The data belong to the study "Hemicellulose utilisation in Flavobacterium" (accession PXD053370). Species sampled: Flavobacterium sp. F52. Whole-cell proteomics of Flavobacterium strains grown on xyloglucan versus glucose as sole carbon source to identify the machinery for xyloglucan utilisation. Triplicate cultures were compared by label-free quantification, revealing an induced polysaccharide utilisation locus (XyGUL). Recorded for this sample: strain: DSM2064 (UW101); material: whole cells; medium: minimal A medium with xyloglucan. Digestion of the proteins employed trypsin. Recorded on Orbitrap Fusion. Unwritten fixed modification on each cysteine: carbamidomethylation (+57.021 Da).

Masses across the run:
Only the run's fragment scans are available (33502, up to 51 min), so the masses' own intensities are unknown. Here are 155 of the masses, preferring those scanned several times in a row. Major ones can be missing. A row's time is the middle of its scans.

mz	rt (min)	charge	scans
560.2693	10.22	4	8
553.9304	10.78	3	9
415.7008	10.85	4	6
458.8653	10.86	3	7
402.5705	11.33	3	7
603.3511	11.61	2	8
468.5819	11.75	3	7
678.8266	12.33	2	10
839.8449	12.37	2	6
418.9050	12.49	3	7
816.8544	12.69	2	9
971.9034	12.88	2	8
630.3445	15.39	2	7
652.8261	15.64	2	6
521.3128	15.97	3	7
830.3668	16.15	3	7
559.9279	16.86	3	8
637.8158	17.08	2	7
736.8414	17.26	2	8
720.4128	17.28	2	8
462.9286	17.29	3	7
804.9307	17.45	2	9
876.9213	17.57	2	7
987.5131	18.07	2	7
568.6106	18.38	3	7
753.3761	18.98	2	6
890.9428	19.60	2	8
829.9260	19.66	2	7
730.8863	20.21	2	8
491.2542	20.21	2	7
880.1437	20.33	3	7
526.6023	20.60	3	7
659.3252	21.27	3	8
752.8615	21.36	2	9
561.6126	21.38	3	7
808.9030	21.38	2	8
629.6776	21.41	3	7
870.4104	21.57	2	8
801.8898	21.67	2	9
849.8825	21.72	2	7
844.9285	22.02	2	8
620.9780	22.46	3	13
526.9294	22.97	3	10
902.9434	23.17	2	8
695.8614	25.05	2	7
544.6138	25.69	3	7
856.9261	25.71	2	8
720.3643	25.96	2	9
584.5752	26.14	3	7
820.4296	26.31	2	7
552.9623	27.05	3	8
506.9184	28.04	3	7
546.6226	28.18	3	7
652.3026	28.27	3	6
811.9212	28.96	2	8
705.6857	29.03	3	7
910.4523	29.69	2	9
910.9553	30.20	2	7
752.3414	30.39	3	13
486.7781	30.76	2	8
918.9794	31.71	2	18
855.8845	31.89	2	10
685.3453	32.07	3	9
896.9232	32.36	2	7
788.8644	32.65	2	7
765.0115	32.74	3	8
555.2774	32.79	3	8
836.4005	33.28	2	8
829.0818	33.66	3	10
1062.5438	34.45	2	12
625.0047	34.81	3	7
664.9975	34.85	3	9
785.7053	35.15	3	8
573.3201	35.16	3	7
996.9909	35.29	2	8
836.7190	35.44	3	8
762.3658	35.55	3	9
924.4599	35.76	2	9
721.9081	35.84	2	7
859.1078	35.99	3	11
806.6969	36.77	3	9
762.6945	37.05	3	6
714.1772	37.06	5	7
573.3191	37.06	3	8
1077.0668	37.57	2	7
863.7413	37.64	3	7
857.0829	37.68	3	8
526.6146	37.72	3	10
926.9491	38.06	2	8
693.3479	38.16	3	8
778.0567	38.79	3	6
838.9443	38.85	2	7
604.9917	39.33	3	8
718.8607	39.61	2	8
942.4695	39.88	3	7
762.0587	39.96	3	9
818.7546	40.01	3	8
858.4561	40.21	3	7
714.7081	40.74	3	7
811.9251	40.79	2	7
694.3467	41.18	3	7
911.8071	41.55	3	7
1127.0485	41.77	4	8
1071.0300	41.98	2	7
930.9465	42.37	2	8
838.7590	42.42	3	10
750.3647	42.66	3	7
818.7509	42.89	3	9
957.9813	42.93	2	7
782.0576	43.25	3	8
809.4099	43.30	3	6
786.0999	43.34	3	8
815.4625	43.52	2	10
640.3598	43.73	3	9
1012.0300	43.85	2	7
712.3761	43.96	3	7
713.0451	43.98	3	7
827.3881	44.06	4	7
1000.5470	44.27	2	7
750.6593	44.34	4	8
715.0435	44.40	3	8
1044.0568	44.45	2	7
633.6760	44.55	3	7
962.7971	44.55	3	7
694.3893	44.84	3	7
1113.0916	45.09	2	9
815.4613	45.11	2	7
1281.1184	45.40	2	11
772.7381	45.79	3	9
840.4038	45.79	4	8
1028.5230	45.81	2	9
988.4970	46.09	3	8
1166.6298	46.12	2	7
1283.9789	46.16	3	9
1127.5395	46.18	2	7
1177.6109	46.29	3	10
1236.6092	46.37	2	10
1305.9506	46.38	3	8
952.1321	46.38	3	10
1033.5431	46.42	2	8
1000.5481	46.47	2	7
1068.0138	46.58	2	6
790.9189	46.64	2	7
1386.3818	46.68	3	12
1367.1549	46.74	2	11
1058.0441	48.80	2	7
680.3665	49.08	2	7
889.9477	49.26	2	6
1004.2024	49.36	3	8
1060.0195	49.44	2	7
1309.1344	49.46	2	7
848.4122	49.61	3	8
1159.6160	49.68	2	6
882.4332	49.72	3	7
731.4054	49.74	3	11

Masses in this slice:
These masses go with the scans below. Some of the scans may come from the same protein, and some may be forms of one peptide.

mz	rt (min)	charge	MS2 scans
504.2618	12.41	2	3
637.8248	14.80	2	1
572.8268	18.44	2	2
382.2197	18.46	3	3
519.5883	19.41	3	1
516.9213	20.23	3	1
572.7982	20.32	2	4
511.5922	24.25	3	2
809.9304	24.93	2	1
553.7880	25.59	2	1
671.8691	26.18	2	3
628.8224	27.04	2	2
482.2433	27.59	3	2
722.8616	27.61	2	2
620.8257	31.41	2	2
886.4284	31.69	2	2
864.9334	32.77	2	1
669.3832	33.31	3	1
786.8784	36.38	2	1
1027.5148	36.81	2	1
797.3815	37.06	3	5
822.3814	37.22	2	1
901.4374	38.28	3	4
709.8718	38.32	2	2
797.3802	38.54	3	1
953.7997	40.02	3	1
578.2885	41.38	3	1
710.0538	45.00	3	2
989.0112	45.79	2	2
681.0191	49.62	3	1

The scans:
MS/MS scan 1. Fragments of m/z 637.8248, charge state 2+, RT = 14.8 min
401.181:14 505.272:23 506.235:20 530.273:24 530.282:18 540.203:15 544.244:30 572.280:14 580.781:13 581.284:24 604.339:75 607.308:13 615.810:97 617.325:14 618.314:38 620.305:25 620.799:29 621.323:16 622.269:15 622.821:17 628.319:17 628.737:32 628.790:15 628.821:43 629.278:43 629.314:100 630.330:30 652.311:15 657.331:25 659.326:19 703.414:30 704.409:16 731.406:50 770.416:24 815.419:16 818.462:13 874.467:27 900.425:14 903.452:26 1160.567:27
Peak annotations: 618.31 -> y6, 731.41 -> y7, 903.45 -> y9, 530.28 -> y10²⁺, 544.24 -> b5, 657.33 -> b6, 770.42 -> b7, 401.18 -> y4-NH3, 628.82 -> precursor-H2O²⁺, 629.31 -> precursor-NH3²⁺
First choice: TNRGDLLSGGER
Estimated probability: 90%
From: ABC transporter-like protein (lptB_1, A0A1G5JCM5, Flavobacterium anhuiense)

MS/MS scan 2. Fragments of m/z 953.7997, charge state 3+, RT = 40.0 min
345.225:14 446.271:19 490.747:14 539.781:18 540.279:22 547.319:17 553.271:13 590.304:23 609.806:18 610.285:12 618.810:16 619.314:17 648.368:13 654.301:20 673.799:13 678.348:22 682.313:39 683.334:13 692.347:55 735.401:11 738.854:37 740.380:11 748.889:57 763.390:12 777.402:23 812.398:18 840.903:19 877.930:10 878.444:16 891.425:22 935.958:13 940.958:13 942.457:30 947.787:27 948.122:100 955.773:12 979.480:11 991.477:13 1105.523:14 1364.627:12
Peak annotations: 345.23 -> y3, 446.27 -> y4, 547.32 -> y5, 648.37 -> y6, 763.39 -> y7, 991.48 -> y9, 1105.52 -> y10, 553.27 -> y10²⁺, 610.29 -> y11²⁺, 682.31 -> y13²⁺, 738.85 -> y14²⁺, 812.40 -> y15²⁺, 840.90 -> y16²⁺, 891.43 -> y17²⁺, 940.96 -> y18²⁺, 979.48 -> b9, 539.78 -> b10²⁺, 590.30 -> b11²⁺, 618.81 -> b12²⁺, 692.35 -> b13²⁺, 748.89 -> b14²⁺, 777.40 -> b15²⁺, 877.93 -> b17²⁺, 673.80 -> y13-NH3²⁺, 609.81 -> b12-H2O²⁺, 740.38 -> b14-NH3²⁺, 947.79 -> precursor-H2O³⁺, 948.12 -> precursor-NH3³⁺, 540.28 -> b10²⁺ isotope, 619.31 -> b12²⁺ isotope
First choice: LHN[Deamidated]GETVNIVTGFIGSNNNNDTTTLGR
Estimated probability: 80%
Close rivals: LHNGETVN[Deamidated]IVTGFIGSNNNNDTTTLGR, probability 20%

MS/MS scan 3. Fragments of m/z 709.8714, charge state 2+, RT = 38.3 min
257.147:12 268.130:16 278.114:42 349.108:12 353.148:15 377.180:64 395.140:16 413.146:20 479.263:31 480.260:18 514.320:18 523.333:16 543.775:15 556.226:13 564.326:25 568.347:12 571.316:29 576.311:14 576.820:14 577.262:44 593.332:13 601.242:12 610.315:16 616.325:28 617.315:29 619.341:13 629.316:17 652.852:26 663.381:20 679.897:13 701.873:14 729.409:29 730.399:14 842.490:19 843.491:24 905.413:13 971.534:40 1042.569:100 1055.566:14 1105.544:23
Peak annotations: 479.26 -> y4, 616.33 -> y5, 729.41 -> y6, 842.49 -> y7, 971.53 -> y8, 1042.57 -> y9, 571.32 -> y10²⁺, 652.85 -> y11²⁺, 278.11 -> b2, 377.18 -> b3, 577.26 -> b5
First choice: NYVAELIHFGQK
Estimated probability: 99%
From: HTH-type transcriptional activator RhaS (rhaS_5, A0AAC9D3Z3, Flavobacterium anhuiense)

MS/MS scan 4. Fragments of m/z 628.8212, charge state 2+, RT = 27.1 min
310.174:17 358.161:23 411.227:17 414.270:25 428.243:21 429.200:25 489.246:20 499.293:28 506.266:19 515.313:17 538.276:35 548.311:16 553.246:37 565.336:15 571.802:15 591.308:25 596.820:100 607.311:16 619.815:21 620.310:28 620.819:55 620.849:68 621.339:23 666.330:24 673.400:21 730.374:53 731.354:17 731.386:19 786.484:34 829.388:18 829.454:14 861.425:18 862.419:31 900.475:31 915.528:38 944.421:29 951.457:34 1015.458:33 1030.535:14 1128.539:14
Peak annotations: 553.25 -> y5, 666.33 -> y6, 829.39 -> y7, 944.42 -> y8, 1015.46 -> y9, 1128.54 -> y10, 428.24 -> b4, 591.31 -> b5, 489.25 -> y5-CH4SO, 951.46 -> y9-CH4SO, 411.23 -> b4-NH3, 596.82 -> precursor-CH4SO²⁺, 619.82 -> precursor-H2O²⁺, 620.31 -> precursor-NH3²⁺
First choice: KIADYIAMGM[Oxidation]K
Estimated probability: 35%
Close rivals: KIADYIAM[Oxidation]GMK, probability 30%; KLADYIAM[Oxidation]GMK, probability 30%
From: Glutamine synthetase (glnA, A0AAC9D0M9, Flavobacterium anhuiense)

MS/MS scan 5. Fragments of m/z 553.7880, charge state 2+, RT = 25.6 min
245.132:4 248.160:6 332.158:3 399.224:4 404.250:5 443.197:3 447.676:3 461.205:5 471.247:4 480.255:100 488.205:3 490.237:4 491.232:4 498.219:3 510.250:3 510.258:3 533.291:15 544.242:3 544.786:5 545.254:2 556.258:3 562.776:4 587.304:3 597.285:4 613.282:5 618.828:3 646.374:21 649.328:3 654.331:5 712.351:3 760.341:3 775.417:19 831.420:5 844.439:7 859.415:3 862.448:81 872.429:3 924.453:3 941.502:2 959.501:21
Peak annotations: 248.16 -> y2, 404.25 -> y4, 533.29 -> y5, 646.37 -> y6, 775.42 -> y7, 862.45 -> y8, 959.50 -> y9, 480.26 -> y9²⁺, 332.16 -> b3, 461.21 -> b4, 760.34 -> b7, 859.42 -> b8, 844.44 -> y8-H2O, 471.25 -> y9-H2O²⁺, 831.42 -> a8, 544.79 -> precursor-H2O²⁺, 399.22 -> int(IEGV), 556.26 -> int(PSEIE), 613.28 -> int(PSEIEG)
First choice: FPSEIEGVTK
Estimated probability: 99%

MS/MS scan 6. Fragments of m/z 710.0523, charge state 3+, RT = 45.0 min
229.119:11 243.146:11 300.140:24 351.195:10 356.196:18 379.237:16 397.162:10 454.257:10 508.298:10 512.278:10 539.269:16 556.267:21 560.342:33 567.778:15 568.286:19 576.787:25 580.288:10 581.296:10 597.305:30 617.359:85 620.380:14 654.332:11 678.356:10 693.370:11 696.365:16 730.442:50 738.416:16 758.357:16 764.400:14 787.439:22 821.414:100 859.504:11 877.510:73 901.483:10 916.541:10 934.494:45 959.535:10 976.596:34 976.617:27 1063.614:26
Peak annotations: 560.34 -> y5, 617.36 -> y6, 730.44 -> y7, 877.51 -> y8, 976.60 -> y9, 1063.61 -> y10, 738.42 -> y14²⁺, 356.20 -> b4, 556.27 -> b6, 821.41 -> b9, 934.49 -> b10, 859.50 -> y8-H2O, 597.31 -> int(PPAIMS)
First choice: LGANEAPPAIMSVFIGAQLTK
Estimated probability: 99%
From: Glutamine synthetase (glnA, A0AAC9D0M9, Flavobacterium anhuiense)

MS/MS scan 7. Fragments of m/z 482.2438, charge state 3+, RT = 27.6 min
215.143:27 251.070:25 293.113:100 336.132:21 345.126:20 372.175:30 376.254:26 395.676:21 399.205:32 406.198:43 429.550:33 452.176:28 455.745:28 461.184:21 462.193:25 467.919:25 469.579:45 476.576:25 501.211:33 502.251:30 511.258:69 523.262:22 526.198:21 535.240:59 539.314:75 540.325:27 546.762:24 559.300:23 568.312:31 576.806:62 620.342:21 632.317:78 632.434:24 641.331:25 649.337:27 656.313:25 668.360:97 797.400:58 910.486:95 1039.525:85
Peak annotations: 376.25 -> y3, 539.31 -> y4, 668.36 -> y5, 797.40 -> y6, 399.21 -> y6²⁺, 910.49 -> y7, 455.75 -> y7²⁺, 1039.53 -> y8, 576.81 -> y9²⁺, 641.33 -> y10²⁺, 293.11 -> b2, 406.20 -> b3, 535.24 -> b4, 511.26 -> y8-H2O²⁺, 632.32 -> y10-H2O²⁺, 476.58 -> precursor-NH3³⁺, 372.18 -> int(EIE)
First choice: YEIELEEYTKK
Estimated probability: 99%
From: Glutamine synthetase (glnA, A0AAC9D0M9, Flavobacterium anhuiense)

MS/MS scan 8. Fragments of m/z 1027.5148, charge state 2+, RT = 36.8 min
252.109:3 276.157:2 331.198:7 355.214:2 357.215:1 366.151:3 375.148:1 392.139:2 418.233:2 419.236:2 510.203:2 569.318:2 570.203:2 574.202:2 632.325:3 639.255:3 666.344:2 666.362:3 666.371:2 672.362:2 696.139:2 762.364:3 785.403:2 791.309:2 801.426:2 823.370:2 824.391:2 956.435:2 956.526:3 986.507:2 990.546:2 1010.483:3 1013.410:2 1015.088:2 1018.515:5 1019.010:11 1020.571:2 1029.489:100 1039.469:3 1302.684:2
Peak annotations: 331.20 -> y3, 418.23 -> y4, 1302.68 -> y13, 252.11 -> b2, 366.15 -> b3, 639.26 -> b5, 823.37 -> b7, 1039.47 -> b9, 762.36 -> b14²⁺, 1018.52 -> precursor-H2O²⁺, 1019.01 -> precursor-NH3²⁺, 375.15 -> int(TDTG)
First choice: HNNWSLATDTGVNLLSPSK
Estimated probability: 99%
From: Glutamine synthetase (glnA, A0AAC9D0M9, Flavobacterium anhuiense)

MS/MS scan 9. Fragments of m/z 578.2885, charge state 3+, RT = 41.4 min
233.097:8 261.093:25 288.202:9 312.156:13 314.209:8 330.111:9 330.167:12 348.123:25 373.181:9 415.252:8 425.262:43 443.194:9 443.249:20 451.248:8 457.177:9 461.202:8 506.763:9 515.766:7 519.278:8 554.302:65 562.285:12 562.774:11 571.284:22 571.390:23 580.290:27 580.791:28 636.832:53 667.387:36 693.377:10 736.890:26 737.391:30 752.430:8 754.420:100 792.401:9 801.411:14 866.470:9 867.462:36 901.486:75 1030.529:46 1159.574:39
Peak annotations: 288.20 -> y2, 425.26 -> y3, 554.30 -> y4, 667.39 -> y5, 754.42 -> y6, 901.49 -> y7, 451.25 -> y7²⁺, 1030.53 -> y8, 515.77 -> y8²⁺, 1159.57 -> y9, 580.29 -> y9²⁺, 636.83 -> y10²⁺, 693.38 -> y11²⁺, 736.89 -> y12²⁺, 801.41 -> y13²⁺, 261.09 -> b2, 348.12 -> b3, 461.20 -> b4, 737.39 -> y6-NH3, 506.76 -> y8-H2O²⁺, 571.28 -> y9-H2O²⁺, 792.40 -> y13-H2O²⁺, 330.11 -> b3-H2O, 443.19 -> b4-H2O, 233.10 -> a2, 312.16 -> int(ESL-H2O), 314.21 -> int(SLI), 330.17 -> int(ESL), 443.25 -> int(ESLI), 580.79 -> y9²⁺ isotope
First choice: MESLIEEFSLEHIR
Estimated probability: 99%
From: ABC transporter-like protein (lptB_1, A0A1G5JCM5, Flavobacterium anhuiense)

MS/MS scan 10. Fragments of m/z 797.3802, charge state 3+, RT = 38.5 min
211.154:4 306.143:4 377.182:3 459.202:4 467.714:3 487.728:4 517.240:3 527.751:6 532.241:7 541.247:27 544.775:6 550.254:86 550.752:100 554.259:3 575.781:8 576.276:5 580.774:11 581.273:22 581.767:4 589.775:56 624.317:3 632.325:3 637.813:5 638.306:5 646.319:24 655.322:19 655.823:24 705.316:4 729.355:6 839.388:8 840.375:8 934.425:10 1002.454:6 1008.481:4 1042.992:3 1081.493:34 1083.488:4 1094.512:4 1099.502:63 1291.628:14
Peak annotations: 839.39 -> y7, 1002.45 -> y8, 1099.50 -> y9, 550.25 -> y9²⁺, 655.32 -> y11²⁺, 1042.99 -> y18²⁺, 729.36 -> y19³⁺, 306.14 -> b3, 377.18 -> b4, 934.43 -> b9, 467.71 -> b9²⁺, 1081.49 -> b10, 541.25 -> b10²⁺, 589.78 -> b11²⁺, 1291.63 -> b12, 646.32 -> b12²⁺, 459.20 -> b9-NH3²⁺, 532.24 -> b10-H2O²⁺, 580.77 -> b11-H2O²⁺, 550.75 -> y9²⁺ isotope, 655.82 -> y11²⁺ isotope
First choice: GFTANKN[Deamidated]EAFPIPYSEFNNTK
Estimated probability: 45%
Close rivals: GFTAN[Deamidated]KNEAFPIPYSEFNNTK, probability 45%

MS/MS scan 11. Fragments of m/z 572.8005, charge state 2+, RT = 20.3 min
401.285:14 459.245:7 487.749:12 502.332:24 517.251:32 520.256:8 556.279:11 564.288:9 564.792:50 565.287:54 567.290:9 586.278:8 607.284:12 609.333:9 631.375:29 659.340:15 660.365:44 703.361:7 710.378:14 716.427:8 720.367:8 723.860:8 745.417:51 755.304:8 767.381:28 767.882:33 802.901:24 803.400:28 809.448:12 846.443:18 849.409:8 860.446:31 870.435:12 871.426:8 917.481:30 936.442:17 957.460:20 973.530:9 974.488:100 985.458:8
Peak annotations: 401.29 -> y3, 502.33 -> y4, 631.38 -> y5, 745.42 -> y6, 860.45 -> y7, 974.49 -> y8, 487.75 -> y8²⁺, 957.46 -> y8-NH3, 564.29 -> precursor-NH3²⁺
First choice: AVNDNETLLR
Estimated probability: 99%
From: Glutamine synthetase (glnA, A0AAC9D0M9, Flavobacterium anhuiense)

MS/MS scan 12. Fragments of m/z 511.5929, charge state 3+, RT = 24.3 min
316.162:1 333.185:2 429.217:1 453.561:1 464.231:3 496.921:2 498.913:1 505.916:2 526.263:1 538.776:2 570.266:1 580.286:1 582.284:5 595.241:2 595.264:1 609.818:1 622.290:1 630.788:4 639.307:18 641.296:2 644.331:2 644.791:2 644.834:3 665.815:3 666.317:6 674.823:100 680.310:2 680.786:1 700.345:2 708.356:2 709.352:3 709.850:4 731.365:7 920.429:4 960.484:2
Peak annotations: 333.19 -> y3, 464.23 -> y4, 595.26 -> y5, 708.36 -> y6, 920.43 -> y8, 538.78 -> y9²⁺, 582.28 -> y10²⁺, 639.31 -> y11²⁺, 674.82 -> y12²⁺, 731.37 -> y13²⁺, 316.16 -> y3-NH3, 630.79 -> y11-NH3²⁺, 665.82 -> y12-H2O²⁺, 666.32 -> y12-NH3²⁺, 526.26 -> b10-H2O²⁺, 505.92 -> precursor-NH3³⁺, 429.22 -> int(ANSR)
First choice: ALANSRPDLMMTGR
Estimated probability: 99%
From: Glutamine synthetase (glnA, A0AAC9D0M9, Flavobacterium anhuiense)

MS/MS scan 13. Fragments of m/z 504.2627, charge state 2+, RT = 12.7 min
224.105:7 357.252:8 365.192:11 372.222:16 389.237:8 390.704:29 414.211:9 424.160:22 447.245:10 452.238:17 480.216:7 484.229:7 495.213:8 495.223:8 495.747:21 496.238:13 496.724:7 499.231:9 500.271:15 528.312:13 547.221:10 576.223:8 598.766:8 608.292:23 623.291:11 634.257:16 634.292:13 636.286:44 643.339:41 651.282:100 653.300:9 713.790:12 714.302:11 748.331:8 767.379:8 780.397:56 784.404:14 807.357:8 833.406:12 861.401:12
Peak annotations: 357.25 -> y3, 528.31 -> y5, 643.34 -> y6, 780.40 -> y7, 390.70 -> y7²⁺, 447.25 -> y8²⁺, 365.19 -> b3, 480.22 -> b4, 651.28 -> b6, 748.33 -> b7, 634.26 -> b6-NH3, 623.29 -> a6, 495.75 -> precursor-NH3²⁺
First choice: NLHDGNPIK
Estimated probability: 90%

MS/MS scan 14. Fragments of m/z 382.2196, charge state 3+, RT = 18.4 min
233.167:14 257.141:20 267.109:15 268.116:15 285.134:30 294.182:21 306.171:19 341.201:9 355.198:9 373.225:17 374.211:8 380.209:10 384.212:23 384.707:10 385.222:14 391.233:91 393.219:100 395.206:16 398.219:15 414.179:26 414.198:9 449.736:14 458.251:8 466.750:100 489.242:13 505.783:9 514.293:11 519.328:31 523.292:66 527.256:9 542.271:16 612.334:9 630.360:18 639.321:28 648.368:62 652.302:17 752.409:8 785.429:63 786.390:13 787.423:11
Peak annotations: 294.18 -> y2, 391.23 -> y3, 519.33 -> y4, 648.37 -> y5, 785.43 -> y6, 393.22 -> y6²⁺, 466.75 -> y7²⁺, 523.29 -> y8²⁺, 373.23 -> y3-H2O, 374.21 -> y3-NH3, 630.36 -> y5-H2O, 384.21 -> y6-H2O²⁺, 384.71 -> y6-NH3²⁺, 514.29 -> y8-H2O²⁺, 257.14 -> int(FH-CO), 267.11 -> int(HE), 285.13 -> int(FH), 355.20 -> int(EKP), 395.21 -> int(HEK), 398.22 -> int(LFH), 414.18 -> int(FHE), 542.27 -> int(FHEK)
First choice: VLFHEKPFK
Estimated probability: 99%
From: Glutamine synthetase (glnA, A0AAC9D0M9, Flavobacterium anhuiense)

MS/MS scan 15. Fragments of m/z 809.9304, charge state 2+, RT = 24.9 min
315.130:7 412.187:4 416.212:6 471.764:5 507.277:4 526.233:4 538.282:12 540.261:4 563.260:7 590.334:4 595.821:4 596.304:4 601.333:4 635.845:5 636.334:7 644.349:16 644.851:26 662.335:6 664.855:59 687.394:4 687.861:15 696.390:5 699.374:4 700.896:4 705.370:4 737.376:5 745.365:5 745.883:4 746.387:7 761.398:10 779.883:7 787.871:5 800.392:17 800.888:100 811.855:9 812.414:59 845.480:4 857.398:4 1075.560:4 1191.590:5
Peak annotations: 590.33 -> y5, 845.48 -> y8, 595.82 -> y11²⁺, 644.35 -> y12²⁺, 700.90 -> y13²⁺, 635.85 -> y12-NH3²⁺
First choice: SMIPHHAAAILMAQK
Estimated probability: 90%

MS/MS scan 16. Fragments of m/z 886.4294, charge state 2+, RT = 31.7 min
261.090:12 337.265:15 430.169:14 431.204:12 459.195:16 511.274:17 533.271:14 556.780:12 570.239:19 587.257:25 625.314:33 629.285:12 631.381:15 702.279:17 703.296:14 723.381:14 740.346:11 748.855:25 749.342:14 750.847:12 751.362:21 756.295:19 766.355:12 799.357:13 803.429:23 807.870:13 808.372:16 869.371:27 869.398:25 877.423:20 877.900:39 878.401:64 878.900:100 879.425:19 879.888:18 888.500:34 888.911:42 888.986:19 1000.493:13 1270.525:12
Peak annotations: 533.27 -> y4, 749.34 -> y6, 1270.53 -> y11, 631.38 -> b5, 803.43 -> b7, 748.86 -> b13²⁺, 740.35 -> b13-NH3²⁺, 877.42 -> precursor-H2O²⁺
First choice: KILFEGDGYSEAWEK
Estimated probability: 90%
From: Glutamine synthetase (glnA, A0AAC9D0M9, Flavobacterium anhuiense)

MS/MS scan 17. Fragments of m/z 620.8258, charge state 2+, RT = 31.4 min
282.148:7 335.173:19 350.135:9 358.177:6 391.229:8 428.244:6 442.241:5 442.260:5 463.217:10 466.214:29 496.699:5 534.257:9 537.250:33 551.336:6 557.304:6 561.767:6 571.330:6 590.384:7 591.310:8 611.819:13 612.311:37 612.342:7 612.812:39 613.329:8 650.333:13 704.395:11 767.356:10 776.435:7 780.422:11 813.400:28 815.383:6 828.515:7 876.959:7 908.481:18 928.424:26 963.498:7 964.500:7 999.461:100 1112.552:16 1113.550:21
Peak annotations: 335.17 -> y3, 466.21 -> y4, 537.25 -> y5, 650.33 -> y6, 813.40 -> y7, 928.42 -> y8, 999.46 -> y9, 1112.55 -> y10, 428.24 -> b4, 591.31 -> b5, 704.40 -> b6, 963.50 -> b9, 611.82 -> precursor-H2O²⁺, 612.31 -> precursor-NH3²⁺, 350.14 -> int(ADY), 463.22 -> int(IADY), 612.81 -> precursor-NH3²⁺ isotope, 964.50 -> b9 isotope, 1113.55 -> y10 isotope
First choice: KIADYIAMGMK
Estimated probability: 50%
Close rivals: KLADYIAMGMK, probability 50%
From: Glutamine synthetase (glnA, A0AAC9D0M9, Flavobacterium anhuiense)

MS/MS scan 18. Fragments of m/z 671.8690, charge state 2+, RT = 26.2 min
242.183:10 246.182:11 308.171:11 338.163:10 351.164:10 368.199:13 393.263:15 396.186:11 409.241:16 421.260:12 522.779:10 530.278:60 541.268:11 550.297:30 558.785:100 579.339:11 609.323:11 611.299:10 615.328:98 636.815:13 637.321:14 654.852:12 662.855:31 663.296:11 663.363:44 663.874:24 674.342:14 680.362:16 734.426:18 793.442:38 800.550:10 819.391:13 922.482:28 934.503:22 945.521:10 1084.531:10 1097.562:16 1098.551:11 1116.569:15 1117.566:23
Peak annotations: 246.18 -> y2, 409.24 -> y3, 609.32 -> y5, 680.36 -> y6, 793.44 -> y7, 922.48 -> y8, 530.28 -> y9²⁺, 1116.57 -> y10, 558.79 -> y10²⁺, 615.33 -> y11²⁺, 421.26 -> b4, 550.30 -> b5, 734.43 -> b7, 934.50 -> b9, 1097.56 -> b10, 1098.55 -> y10-H2O, 393.26 -> a4, 663.36 -> precursor-NH3²⁺, 308.17 -> int(LGH)
First choice: ILGHELAAEYVK
Estimated probability: 99%
From: L-galactonate oxidoreductase (yjjN, A0AAC9GJ88, Flavobacterium anhuiense)

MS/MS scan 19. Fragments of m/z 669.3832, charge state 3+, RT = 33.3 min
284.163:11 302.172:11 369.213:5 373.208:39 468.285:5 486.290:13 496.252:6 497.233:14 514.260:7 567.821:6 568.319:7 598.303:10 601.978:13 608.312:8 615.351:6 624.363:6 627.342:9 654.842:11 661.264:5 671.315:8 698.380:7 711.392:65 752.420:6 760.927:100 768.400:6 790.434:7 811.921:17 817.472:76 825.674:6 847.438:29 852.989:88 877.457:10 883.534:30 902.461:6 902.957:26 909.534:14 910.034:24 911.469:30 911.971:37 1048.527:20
Peak annotations: 883.53 -> y8, 567.82 -> y10²⁺, 624.36 -> y11²⁺, 711.39 -> y13²⁺, 760.93 -> y14²⁺, 817.47 -> y15²⁺, 852.99 -> y16²⁺, 909.53 -> y17²⁺, 302.17 -> b3, 373.21 -> b4, 486.29 -> b5, 752.42 -> y14-NH3²⁺, 284.16 -> b3-H2O, 468.29 -> b5-H2O, 568.32 -> y10²⁺ isotope, 910.03 -> y17²⁺ isotope
First choice: STIAIVSSINHPDIAALKR
Estimated probability: 90%
Apparently also in the isolation window: AIQASNILFGNSTADDLKK, charge 3, m/z 669.36; its peaks: 698.38 -> b7, 790.43 -> y7, 877.46 -> y8, 1048.53 -> y10

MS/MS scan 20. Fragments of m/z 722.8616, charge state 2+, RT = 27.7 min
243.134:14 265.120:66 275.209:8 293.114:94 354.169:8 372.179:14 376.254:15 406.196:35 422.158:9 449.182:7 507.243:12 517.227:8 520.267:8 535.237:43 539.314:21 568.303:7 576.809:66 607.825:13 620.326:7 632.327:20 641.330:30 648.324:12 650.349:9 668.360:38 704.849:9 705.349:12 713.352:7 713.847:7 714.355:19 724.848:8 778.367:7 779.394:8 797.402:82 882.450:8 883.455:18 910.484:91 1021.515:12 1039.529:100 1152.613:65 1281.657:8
Same neutral mass as scan 7, in a different charge state and at about the same time. Shared peaks include scan 7's y3, y4, y5, y6, y7, y8, y9²⁺ and y10²⁺.
Peak annotations: 275.21 -> y2, 376.25 -> y3, 539.31 -> y4, 668.36 -> y5, 797.40 -> y6, 910.48 -> y7, 1039.53 -> y8, 520.27 -> y8²⁺, 1152.61 -> y9, 576.81 -> y9²⁺, 1281.66 -> y10, 641.33 -> y10²⁺, 293.11 -> b2, 406.20 -> b3, 535.24 -> b4, 648.32 -> b5, 650.35 -> y5-H2O, 779.39 -> y6-H2O, 1021.52 -> y8-H2O, 632.33 -> y10-H2O²⁺, 517.23 -> b4-H2O, 265.12 -> a2, 507.24 -> a4, 620.33 -> a5, 714.36 -> precursor-NH3²⁺, 243.13 -> int(EI)
First choice: YEIELEEYTKK
Estimated probability: 99%
From: Glutamine synthetase (glnA, A0AAC9D0M9, Flavobacterium anhuiense)

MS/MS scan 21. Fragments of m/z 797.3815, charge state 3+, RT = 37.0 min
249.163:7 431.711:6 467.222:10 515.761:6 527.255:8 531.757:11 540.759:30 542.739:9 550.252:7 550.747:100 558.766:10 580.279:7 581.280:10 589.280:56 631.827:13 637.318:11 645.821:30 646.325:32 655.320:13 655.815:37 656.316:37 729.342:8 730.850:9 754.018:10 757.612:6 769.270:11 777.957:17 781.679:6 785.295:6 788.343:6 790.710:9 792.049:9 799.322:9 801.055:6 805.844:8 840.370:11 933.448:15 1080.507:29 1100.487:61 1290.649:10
Peak annotations: 840.37 -> y7, 1100.49 -> y9, 550.75 -> y9²⁺, 655.82 -> y11²⁺, 729.34 -> y12²⁺, 431.71 -> b8²⁺, 933.45 -> b9, 467.22 -> b9²⁺, 1080.51 -> b10, 540.76 -> b10²⁺, 589.28 -> b11²⁺, 1290.65 -> b12, 645.82 -> b12²⁺, 531.76 -> b10-H2O²⁺, 580.28 -> b11-H2O²⁺, 637.32 -> b12-NH3²⁺, 646.33 -> b12²⁺ isotope, 656.32 -> y11²⁺ isotope
First choice: GFTANKNEAFPIPYSEFNN[Deamidated]TK
Estimated probability: 45%
Close rivals: GFTANKNEAFPIPYSEFN[Deamidated]NTK, probability 40%; other, probability 15%

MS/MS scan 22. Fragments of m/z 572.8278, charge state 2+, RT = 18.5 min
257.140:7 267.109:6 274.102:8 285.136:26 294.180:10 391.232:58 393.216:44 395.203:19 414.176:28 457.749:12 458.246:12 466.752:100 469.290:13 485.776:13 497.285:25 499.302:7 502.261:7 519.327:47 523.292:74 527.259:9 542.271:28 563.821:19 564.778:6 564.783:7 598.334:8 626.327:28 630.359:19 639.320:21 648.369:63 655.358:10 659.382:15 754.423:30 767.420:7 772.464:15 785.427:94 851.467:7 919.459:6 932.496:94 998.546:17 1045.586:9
The same neutral mass as scan 14, in a different charge state and at about the same time. Recurring here: that scan's y2, y3, y4, y5, y6, y6²⁺, y7²⁺ and y8²⁺.
Peak annotations: 294.18 -> y2, 391.23 -> y3, 519.33 -> y4, 648.37 -> y5, 785.43 -> y6, 393.22 -> y6²⁺, 932.50 -> y7, 466.75 -> y7²⁺, 1045.59 -> y8, 523.29 -> y8²⁺, 497.29 -> b4, 626.33 -> b5, 754.42 -> b6, 851.47 -> b7, 998.55 -> b8, 630.36 -> y5-H2O, 767.42 -> y6-H2O, 457.75 -> y7-H2O²⁺, 469.29 -> a4, 598.33 -> a5, 563.82 -> precursor-H2O²⁺, 257.14 -> int(FH-CO), 267.11 -> int(HE), 285.14 -> int(FH), 395.20 -> int(HEK), 414.18 -> int(FHE), 502.26 -> int(EKPF), 527.26 -> int(LFHE), 542.27 -> int(FHEK), 458.25 -> y7-H2O²⁺ isotope
First choice: VLFHEKPFK
Estimated probability: 99%
From: Glutamine synthetase (glnA, A0AAC9D0M9, Flavobacterium anhuiense)

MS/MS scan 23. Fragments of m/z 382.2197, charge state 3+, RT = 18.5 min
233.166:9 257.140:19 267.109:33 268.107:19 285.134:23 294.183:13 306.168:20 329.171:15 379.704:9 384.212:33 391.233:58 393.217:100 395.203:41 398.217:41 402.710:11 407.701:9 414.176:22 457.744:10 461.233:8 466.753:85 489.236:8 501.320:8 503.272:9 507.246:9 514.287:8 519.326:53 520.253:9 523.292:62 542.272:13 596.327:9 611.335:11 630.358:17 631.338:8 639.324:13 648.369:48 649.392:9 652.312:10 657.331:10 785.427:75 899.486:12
The same precursor as scan 14 and at about the same time. The peaks in common include scan 14's y2, y3, y4, y5, y6, y6²⁺, y7²⁺ and y8²⁺.
Peak annotations: 294.18 -> y2, 391.23 -> y3, 519.33 -> y4, 648.37 -> y5, 785.43 -> y6, 393.22 -> y6²⁺, 466.75 -> y7²⁺, 523.29 -> y8²⁺, 501.32 -> y4-H2O, 630.36 -> y5-H2O, 631.34 -> y5-NH3, 384.21 -> y6-H2O²⁺, 457.74 -> y7-H2O²⁺, 514.29 -> y8-H2O²⁺, 257.14 -> int(FH-CO), 267.11 -> int(HE), 285.13 -> int(FH), 395.20 -> int(HEK), 398.22 -> int(LFH), 414.18 -> int(FHE), 542.27 -> int(FHEK)
First choice: VLFHEKPFK
Estimated probability: 99%
From: Glutamine synthetase (glnA, A0AAC9D0M9, Flavobacterium anhuiense)

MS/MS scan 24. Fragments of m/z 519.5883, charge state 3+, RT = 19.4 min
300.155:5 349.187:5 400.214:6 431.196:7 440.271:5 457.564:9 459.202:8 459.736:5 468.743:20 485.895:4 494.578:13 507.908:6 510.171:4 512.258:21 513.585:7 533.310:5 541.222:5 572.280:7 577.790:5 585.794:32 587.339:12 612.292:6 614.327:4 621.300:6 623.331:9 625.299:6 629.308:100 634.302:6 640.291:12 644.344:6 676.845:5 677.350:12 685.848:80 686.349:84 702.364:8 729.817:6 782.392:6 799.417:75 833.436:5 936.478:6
Peak annotations: 440.27 -> y3, 587.34 -> y4, 702.36 -> y5, 799.42 -> y6, 400.21 -> y6²⁺, 936.48 -> y7, 468.74 -> y7²⁺, 512.26 -> y8²⁺, 585.79 -> y9²⁺, 629.31 -> y10²⁺, 685.85 -> y11²⁺, 300.16 -> b3, 782.39 -> y6-NH3, 459.74 -> y7-H2O²⁺, 676.85 -> y11-H2O²⁺, 513.59 -> precursor-H2O³⁺, 686.35 -> y11²⁺ isotope
First choice: GELSFSHPDFHKR
Estimated probability: 99%
From: L-galactonate oxidoreductase (yjjN, A0AAC9GJ88, Flavobacterium anhuiense)

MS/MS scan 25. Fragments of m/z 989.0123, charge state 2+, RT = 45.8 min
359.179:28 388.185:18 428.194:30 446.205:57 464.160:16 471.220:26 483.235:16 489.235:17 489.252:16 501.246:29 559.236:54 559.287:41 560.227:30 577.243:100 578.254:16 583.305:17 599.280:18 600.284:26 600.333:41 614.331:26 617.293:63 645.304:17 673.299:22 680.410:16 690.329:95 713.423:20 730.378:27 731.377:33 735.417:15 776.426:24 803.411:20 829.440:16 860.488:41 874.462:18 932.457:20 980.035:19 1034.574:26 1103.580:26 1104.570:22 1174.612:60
Peak annotations: 600.33 -> y5, 713.42 -> y6, 860.49 -> y7, 1103.58 -> y9, 1174.61 -> y10, 359.18 -> b3, 446.21 -> b4, 577.24 -> b5, 690.33 -> b6, 803.41 -> b7, 874.46 -> b8, 583.31 -> y5-NH3, 428.19 -> b4-H2O, 559.24 -> b5-H2O, 560.23 -> b5-NH3, 673.30 -> b6-NH3
First choice: MINSMLLANEFINELPK
Estimated probability: 99%

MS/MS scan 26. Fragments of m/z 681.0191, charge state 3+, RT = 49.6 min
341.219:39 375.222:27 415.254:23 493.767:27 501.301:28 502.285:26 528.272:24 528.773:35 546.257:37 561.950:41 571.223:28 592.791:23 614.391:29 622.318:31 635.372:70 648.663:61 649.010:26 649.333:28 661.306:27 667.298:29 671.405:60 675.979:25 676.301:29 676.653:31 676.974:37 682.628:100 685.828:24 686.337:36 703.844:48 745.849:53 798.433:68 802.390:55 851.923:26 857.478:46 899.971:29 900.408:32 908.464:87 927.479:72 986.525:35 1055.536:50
Peak annotations: 375.22 -> y3, 635.37 -> y5, 798.43 -> y6, 927.48 -> y7, 1055.54 -> y8, 528.27 -> y8²⁺, 592.79 -> y9²⁺, 685.83 -> y10²⁺, 501.30 -> b5, 614.39 -> b6, 671.41 -> b7, 857.48 -> b8, 986.53 -> b9, 493.77 -> b9²⁺, 622.32 -> b11²⁺, 703.84 -> b12²⁺
First choice: KVTATLGWEQEYFLIDK
Estimated probability: 90%
From: Glutamine synthetase (glnA, A0AAC9D0M9, Flavobacterium anhuiense)

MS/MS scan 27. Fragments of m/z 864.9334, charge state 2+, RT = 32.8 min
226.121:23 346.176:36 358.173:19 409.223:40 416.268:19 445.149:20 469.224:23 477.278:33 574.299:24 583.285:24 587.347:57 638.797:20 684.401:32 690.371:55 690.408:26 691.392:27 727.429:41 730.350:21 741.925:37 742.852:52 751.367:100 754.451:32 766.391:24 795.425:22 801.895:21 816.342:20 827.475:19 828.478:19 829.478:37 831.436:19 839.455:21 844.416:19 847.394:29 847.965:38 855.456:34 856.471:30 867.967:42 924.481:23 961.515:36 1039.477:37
Peak annotations: 690.37 -> y5, 751.37 -> y12²⁺, 795.43 -> b8, 742.85 -> y12-NH3²⁺
First choice: AGVPEELVEDEMVRR
Estimated probability: 90%
From: ABC transporter-like protein (lptB_1, A0A1G5JCM5, Flavobacterium anhuiense)

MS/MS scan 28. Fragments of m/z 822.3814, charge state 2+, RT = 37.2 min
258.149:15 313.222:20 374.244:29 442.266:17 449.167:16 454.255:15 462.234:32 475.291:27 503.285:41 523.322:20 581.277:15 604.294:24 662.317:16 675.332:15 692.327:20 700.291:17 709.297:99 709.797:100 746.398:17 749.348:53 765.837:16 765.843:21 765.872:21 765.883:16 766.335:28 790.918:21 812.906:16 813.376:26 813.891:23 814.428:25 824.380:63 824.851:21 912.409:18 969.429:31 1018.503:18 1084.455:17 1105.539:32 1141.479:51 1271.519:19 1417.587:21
Against scan 16, this peptide measures about 128.10 Da lighter. The peaks in common include that scan's y6. Moved by the same mass: scan 16's b5 to 503.29 (b4 here), b7 to 675.33 (b6 here).
Peak annotations: 462.23 -> y3, 662.32 -> y5, 749.35 -> y6, 912.41 -> y7, 969.43 -> y8, 1084.46 -> y9, 1141.48 -> y10, 1417.59 -> y12, 709.30 -> y12²⁺, 765.84 -> y13²⁺, 374.24 -> b3, 503.29 -> b4, 675.33 -> b6, 700.29 -> y12-H2O²⁺, 475.29 -> a4, 813.38 -> precursor-H2O²⁺, 449.17 -> int(FEGD), 709.80 -> y12²⁺ isotope
First choice: ILFEGDGYSEAWEK
Estimated probability: 99%
From: Glutamine synthetase (glnA, A0AAC9D0M9, Flavobacterium anhuiense)

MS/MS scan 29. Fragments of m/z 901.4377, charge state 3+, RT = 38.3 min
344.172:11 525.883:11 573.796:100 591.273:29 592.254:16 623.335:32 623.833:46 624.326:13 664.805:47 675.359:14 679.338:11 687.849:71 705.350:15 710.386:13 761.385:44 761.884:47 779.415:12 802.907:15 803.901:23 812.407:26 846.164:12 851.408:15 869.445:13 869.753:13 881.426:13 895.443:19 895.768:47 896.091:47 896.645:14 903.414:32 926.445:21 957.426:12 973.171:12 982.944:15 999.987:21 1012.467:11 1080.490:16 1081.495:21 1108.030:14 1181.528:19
Peak annotations: 1080.49 -> y9, 1181.53 -> y10, 591.27 -> y10²⁺, 664.81 -> y11²⁺, 573.80 -> b12²⁺, 623.34 -> b13²⁺, 687.85 -> b14²⁺, 761.39 -> b15²⁺, 926.45 -> b18²⁺, 999.99 -> b19²⁺, 344.17 -> y6-NH3²⁺, 679.34 -> b14-NH3²⁺, 802.91 -> b16-H2O²⁺, 895.44 -> precursor-H2O³⁺, 895.77 -> precursor-NH3³⁺, 623.83 -> b13²⁺ isotope, 761.88 -> b15²⁺ isotope, 1081.50 -> y9 isotope
First choice: VPVVGGHSEAVNVEFTNDFDVSEVR
Estimated probability: 90%

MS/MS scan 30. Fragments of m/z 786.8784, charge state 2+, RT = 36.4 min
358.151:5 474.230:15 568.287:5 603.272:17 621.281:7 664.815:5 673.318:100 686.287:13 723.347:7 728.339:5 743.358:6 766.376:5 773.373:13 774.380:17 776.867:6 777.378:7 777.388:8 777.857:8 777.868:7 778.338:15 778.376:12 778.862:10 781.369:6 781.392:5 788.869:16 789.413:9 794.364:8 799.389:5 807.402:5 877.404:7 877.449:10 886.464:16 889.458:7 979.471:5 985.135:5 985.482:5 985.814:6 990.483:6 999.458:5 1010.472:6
Peak annotations: 778.34 -> y6, 877.40 -> y7, 990.48 -> y8, 673.32 -> y11²⁺, 664.82 -> y11-NH3²⁺, 777.87 -> precursor-H2O²⁺, 778.38 -> precursor-NH3²⁺
First choice: AGVPEELVEDEMVR
Estimated probability: 85%
Close rivals: other, probability 15%
From: ABC transporter-like protein (lptB_1, A0A1G5JCM5, Flavobacterium anhuiense)
Apparently also in the isolation window: NDGWNVIGIEPSDR, charge 2, m/z 786.37; its peaks: 474.23 -> y4, 603.27 -> y5, 686.29 -> b6, 886.46 -> y8

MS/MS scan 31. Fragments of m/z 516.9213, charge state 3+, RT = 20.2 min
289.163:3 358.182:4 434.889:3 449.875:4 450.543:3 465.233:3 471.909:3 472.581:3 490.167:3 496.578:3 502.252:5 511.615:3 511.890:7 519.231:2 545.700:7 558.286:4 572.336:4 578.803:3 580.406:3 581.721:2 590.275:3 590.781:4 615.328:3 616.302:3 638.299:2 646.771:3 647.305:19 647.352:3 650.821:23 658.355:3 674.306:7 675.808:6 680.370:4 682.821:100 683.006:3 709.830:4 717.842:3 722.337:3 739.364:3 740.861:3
Against scan 12, this peptide measures about 15.99 Da heavier. Moved by the same mass, divided by the ion's charge: scan 12's y10²⁺ to 590.28, y11²⁺ to 647.31, y12²⁺ to 682.82, y13²⁺ to 739.36.
Peak annotations: 590.28 -> y10²⁺, 647.31 -> y11²⁺, 682.82 -> y12²⁺, 739.36 -> y13²⁺, 558.29 -> y10-CH4SO²⁺, 638.30 -> y11-H2O²⁺, 650.82 -> y12-CH4SO²⁺, 674.31 -> y12-NH3²⁺, 358.18 -> int(NSR), 590.78 -> y10²⁺ isotope
First choice: ALANSRPDLM[Oxidation]MTGR
Estimated probability: 50%
Close rivals: ALANSRPDLMM[Oxidation]TGR, probability 35%
From: Glutamine synthetase (glnA, A0AAC9D0M9, Flavobacterium anhuiense)

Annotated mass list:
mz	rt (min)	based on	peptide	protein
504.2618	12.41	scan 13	NLHDGNPIK	-
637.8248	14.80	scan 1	TNRGDLLSGGER	ABC transporter-like protein (A0A1G5JCM5)
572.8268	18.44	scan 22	VLFHEKPFK	glnA
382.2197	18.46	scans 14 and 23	VLFHEKPFK	glnA
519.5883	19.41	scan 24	GELSFSHPDFHKR	yjjN
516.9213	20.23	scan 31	ALANSRPDLM[Oxidation]MTGR (site uncertain)	glnA
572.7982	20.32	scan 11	AVNDNETLLR	glnA
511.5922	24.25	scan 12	ALANSRPDLMMTGR	glnA
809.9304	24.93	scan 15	SMIPHHAAAILMAQK	-
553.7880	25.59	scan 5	FPSEIEGVTK	-
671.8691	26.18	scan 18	ILGHELAAEYVK	yjjN
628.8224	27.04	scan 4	KIADYIAMGM[Oxidation]K (site uncertain)	glnA
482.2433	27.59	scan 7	YEIELEEYTKK	glnA
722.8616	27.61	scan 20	YEIELEEYTKK	glnA
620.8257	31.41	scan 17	KIADYIAMGMK (I or L uncertain)	glnA
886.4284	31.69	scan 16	KILFEGDGYSEAWEK	glnA
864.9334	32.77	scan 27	AGVPEELVEDEMVRR	ABC transporter-like protein (A0A1G5JCM5)
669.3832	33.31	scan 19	STIAIVSSINHPDIAALKR	-
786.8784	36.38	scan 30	AGVPEELVEDEMVR	ABC transporter-like protein (A0A1G5JCM5)
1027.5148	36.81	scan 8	HNNWSLATDTGVNLLSPSK	glnA
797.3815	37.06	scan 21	GFTANKNEAFPIPYSEFNN[Deamidated]TK (site uncertain)	-
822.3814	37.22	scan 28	ILFEGDGYSEAWEK	glnA
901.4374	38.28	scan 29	VPVVGGHSEAVNVEFTNDFDVSEVR	-
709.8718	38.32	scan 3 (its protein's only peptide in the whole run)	NYVAELIHFGQK	HTH-type transcriptional activator RhaS (A0AAC9D3Z3) (rests on one peptide)
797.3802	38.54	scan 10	GFTANKN[Deamidated]EAFPIPYSEFNNTK (site uncertain)	-
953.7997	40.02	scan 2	LHN[Deamidated]GETVNIVTGFIGSNNNNDTTTLGR (site uncertain)	-
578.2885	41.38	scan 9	MESLIEEFSLEHIR	ABC transporter-like protein (A0A1G5JCM5)
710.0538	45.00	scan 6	LGANEAPPAIMSVFIGAQLTK	glnA
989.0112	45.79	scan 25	MINSMLLANEFINELPK	-
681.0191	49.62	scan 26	KVTATLGWEQEYFLIDK	glnA

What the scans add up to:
- Scans 1, 9, 27 and 30: 4 peptides of ABC transporter-like protein (lptB_1, A0A1G5JCM5, Flavobacterium anhuiense). These scans cover residues 116-141 and 216-230 of its 246 residues.
- Scans 4, 6, 7, 8, 11, 12, 14, 16, 17, 20, 22, 23, 26, 28 and 31: 10 peptides of Glutamine synthetase (glnA, A0AAC9D0M9, Flavobacterium anhuiense). These scans cover residues 65-75, 207-237, 326-334, 342-360, 378-387, 399-419, 532-546 and 590-600 of its 729 residues.
- Scans 18 and 24: 2 peptides of L-galactonate oxidoreductase (yjjN, A0AAC9GJ88, Flavobacterium anhuiense). These scans cover residues 56-67 and 261-273 of its 337 residues.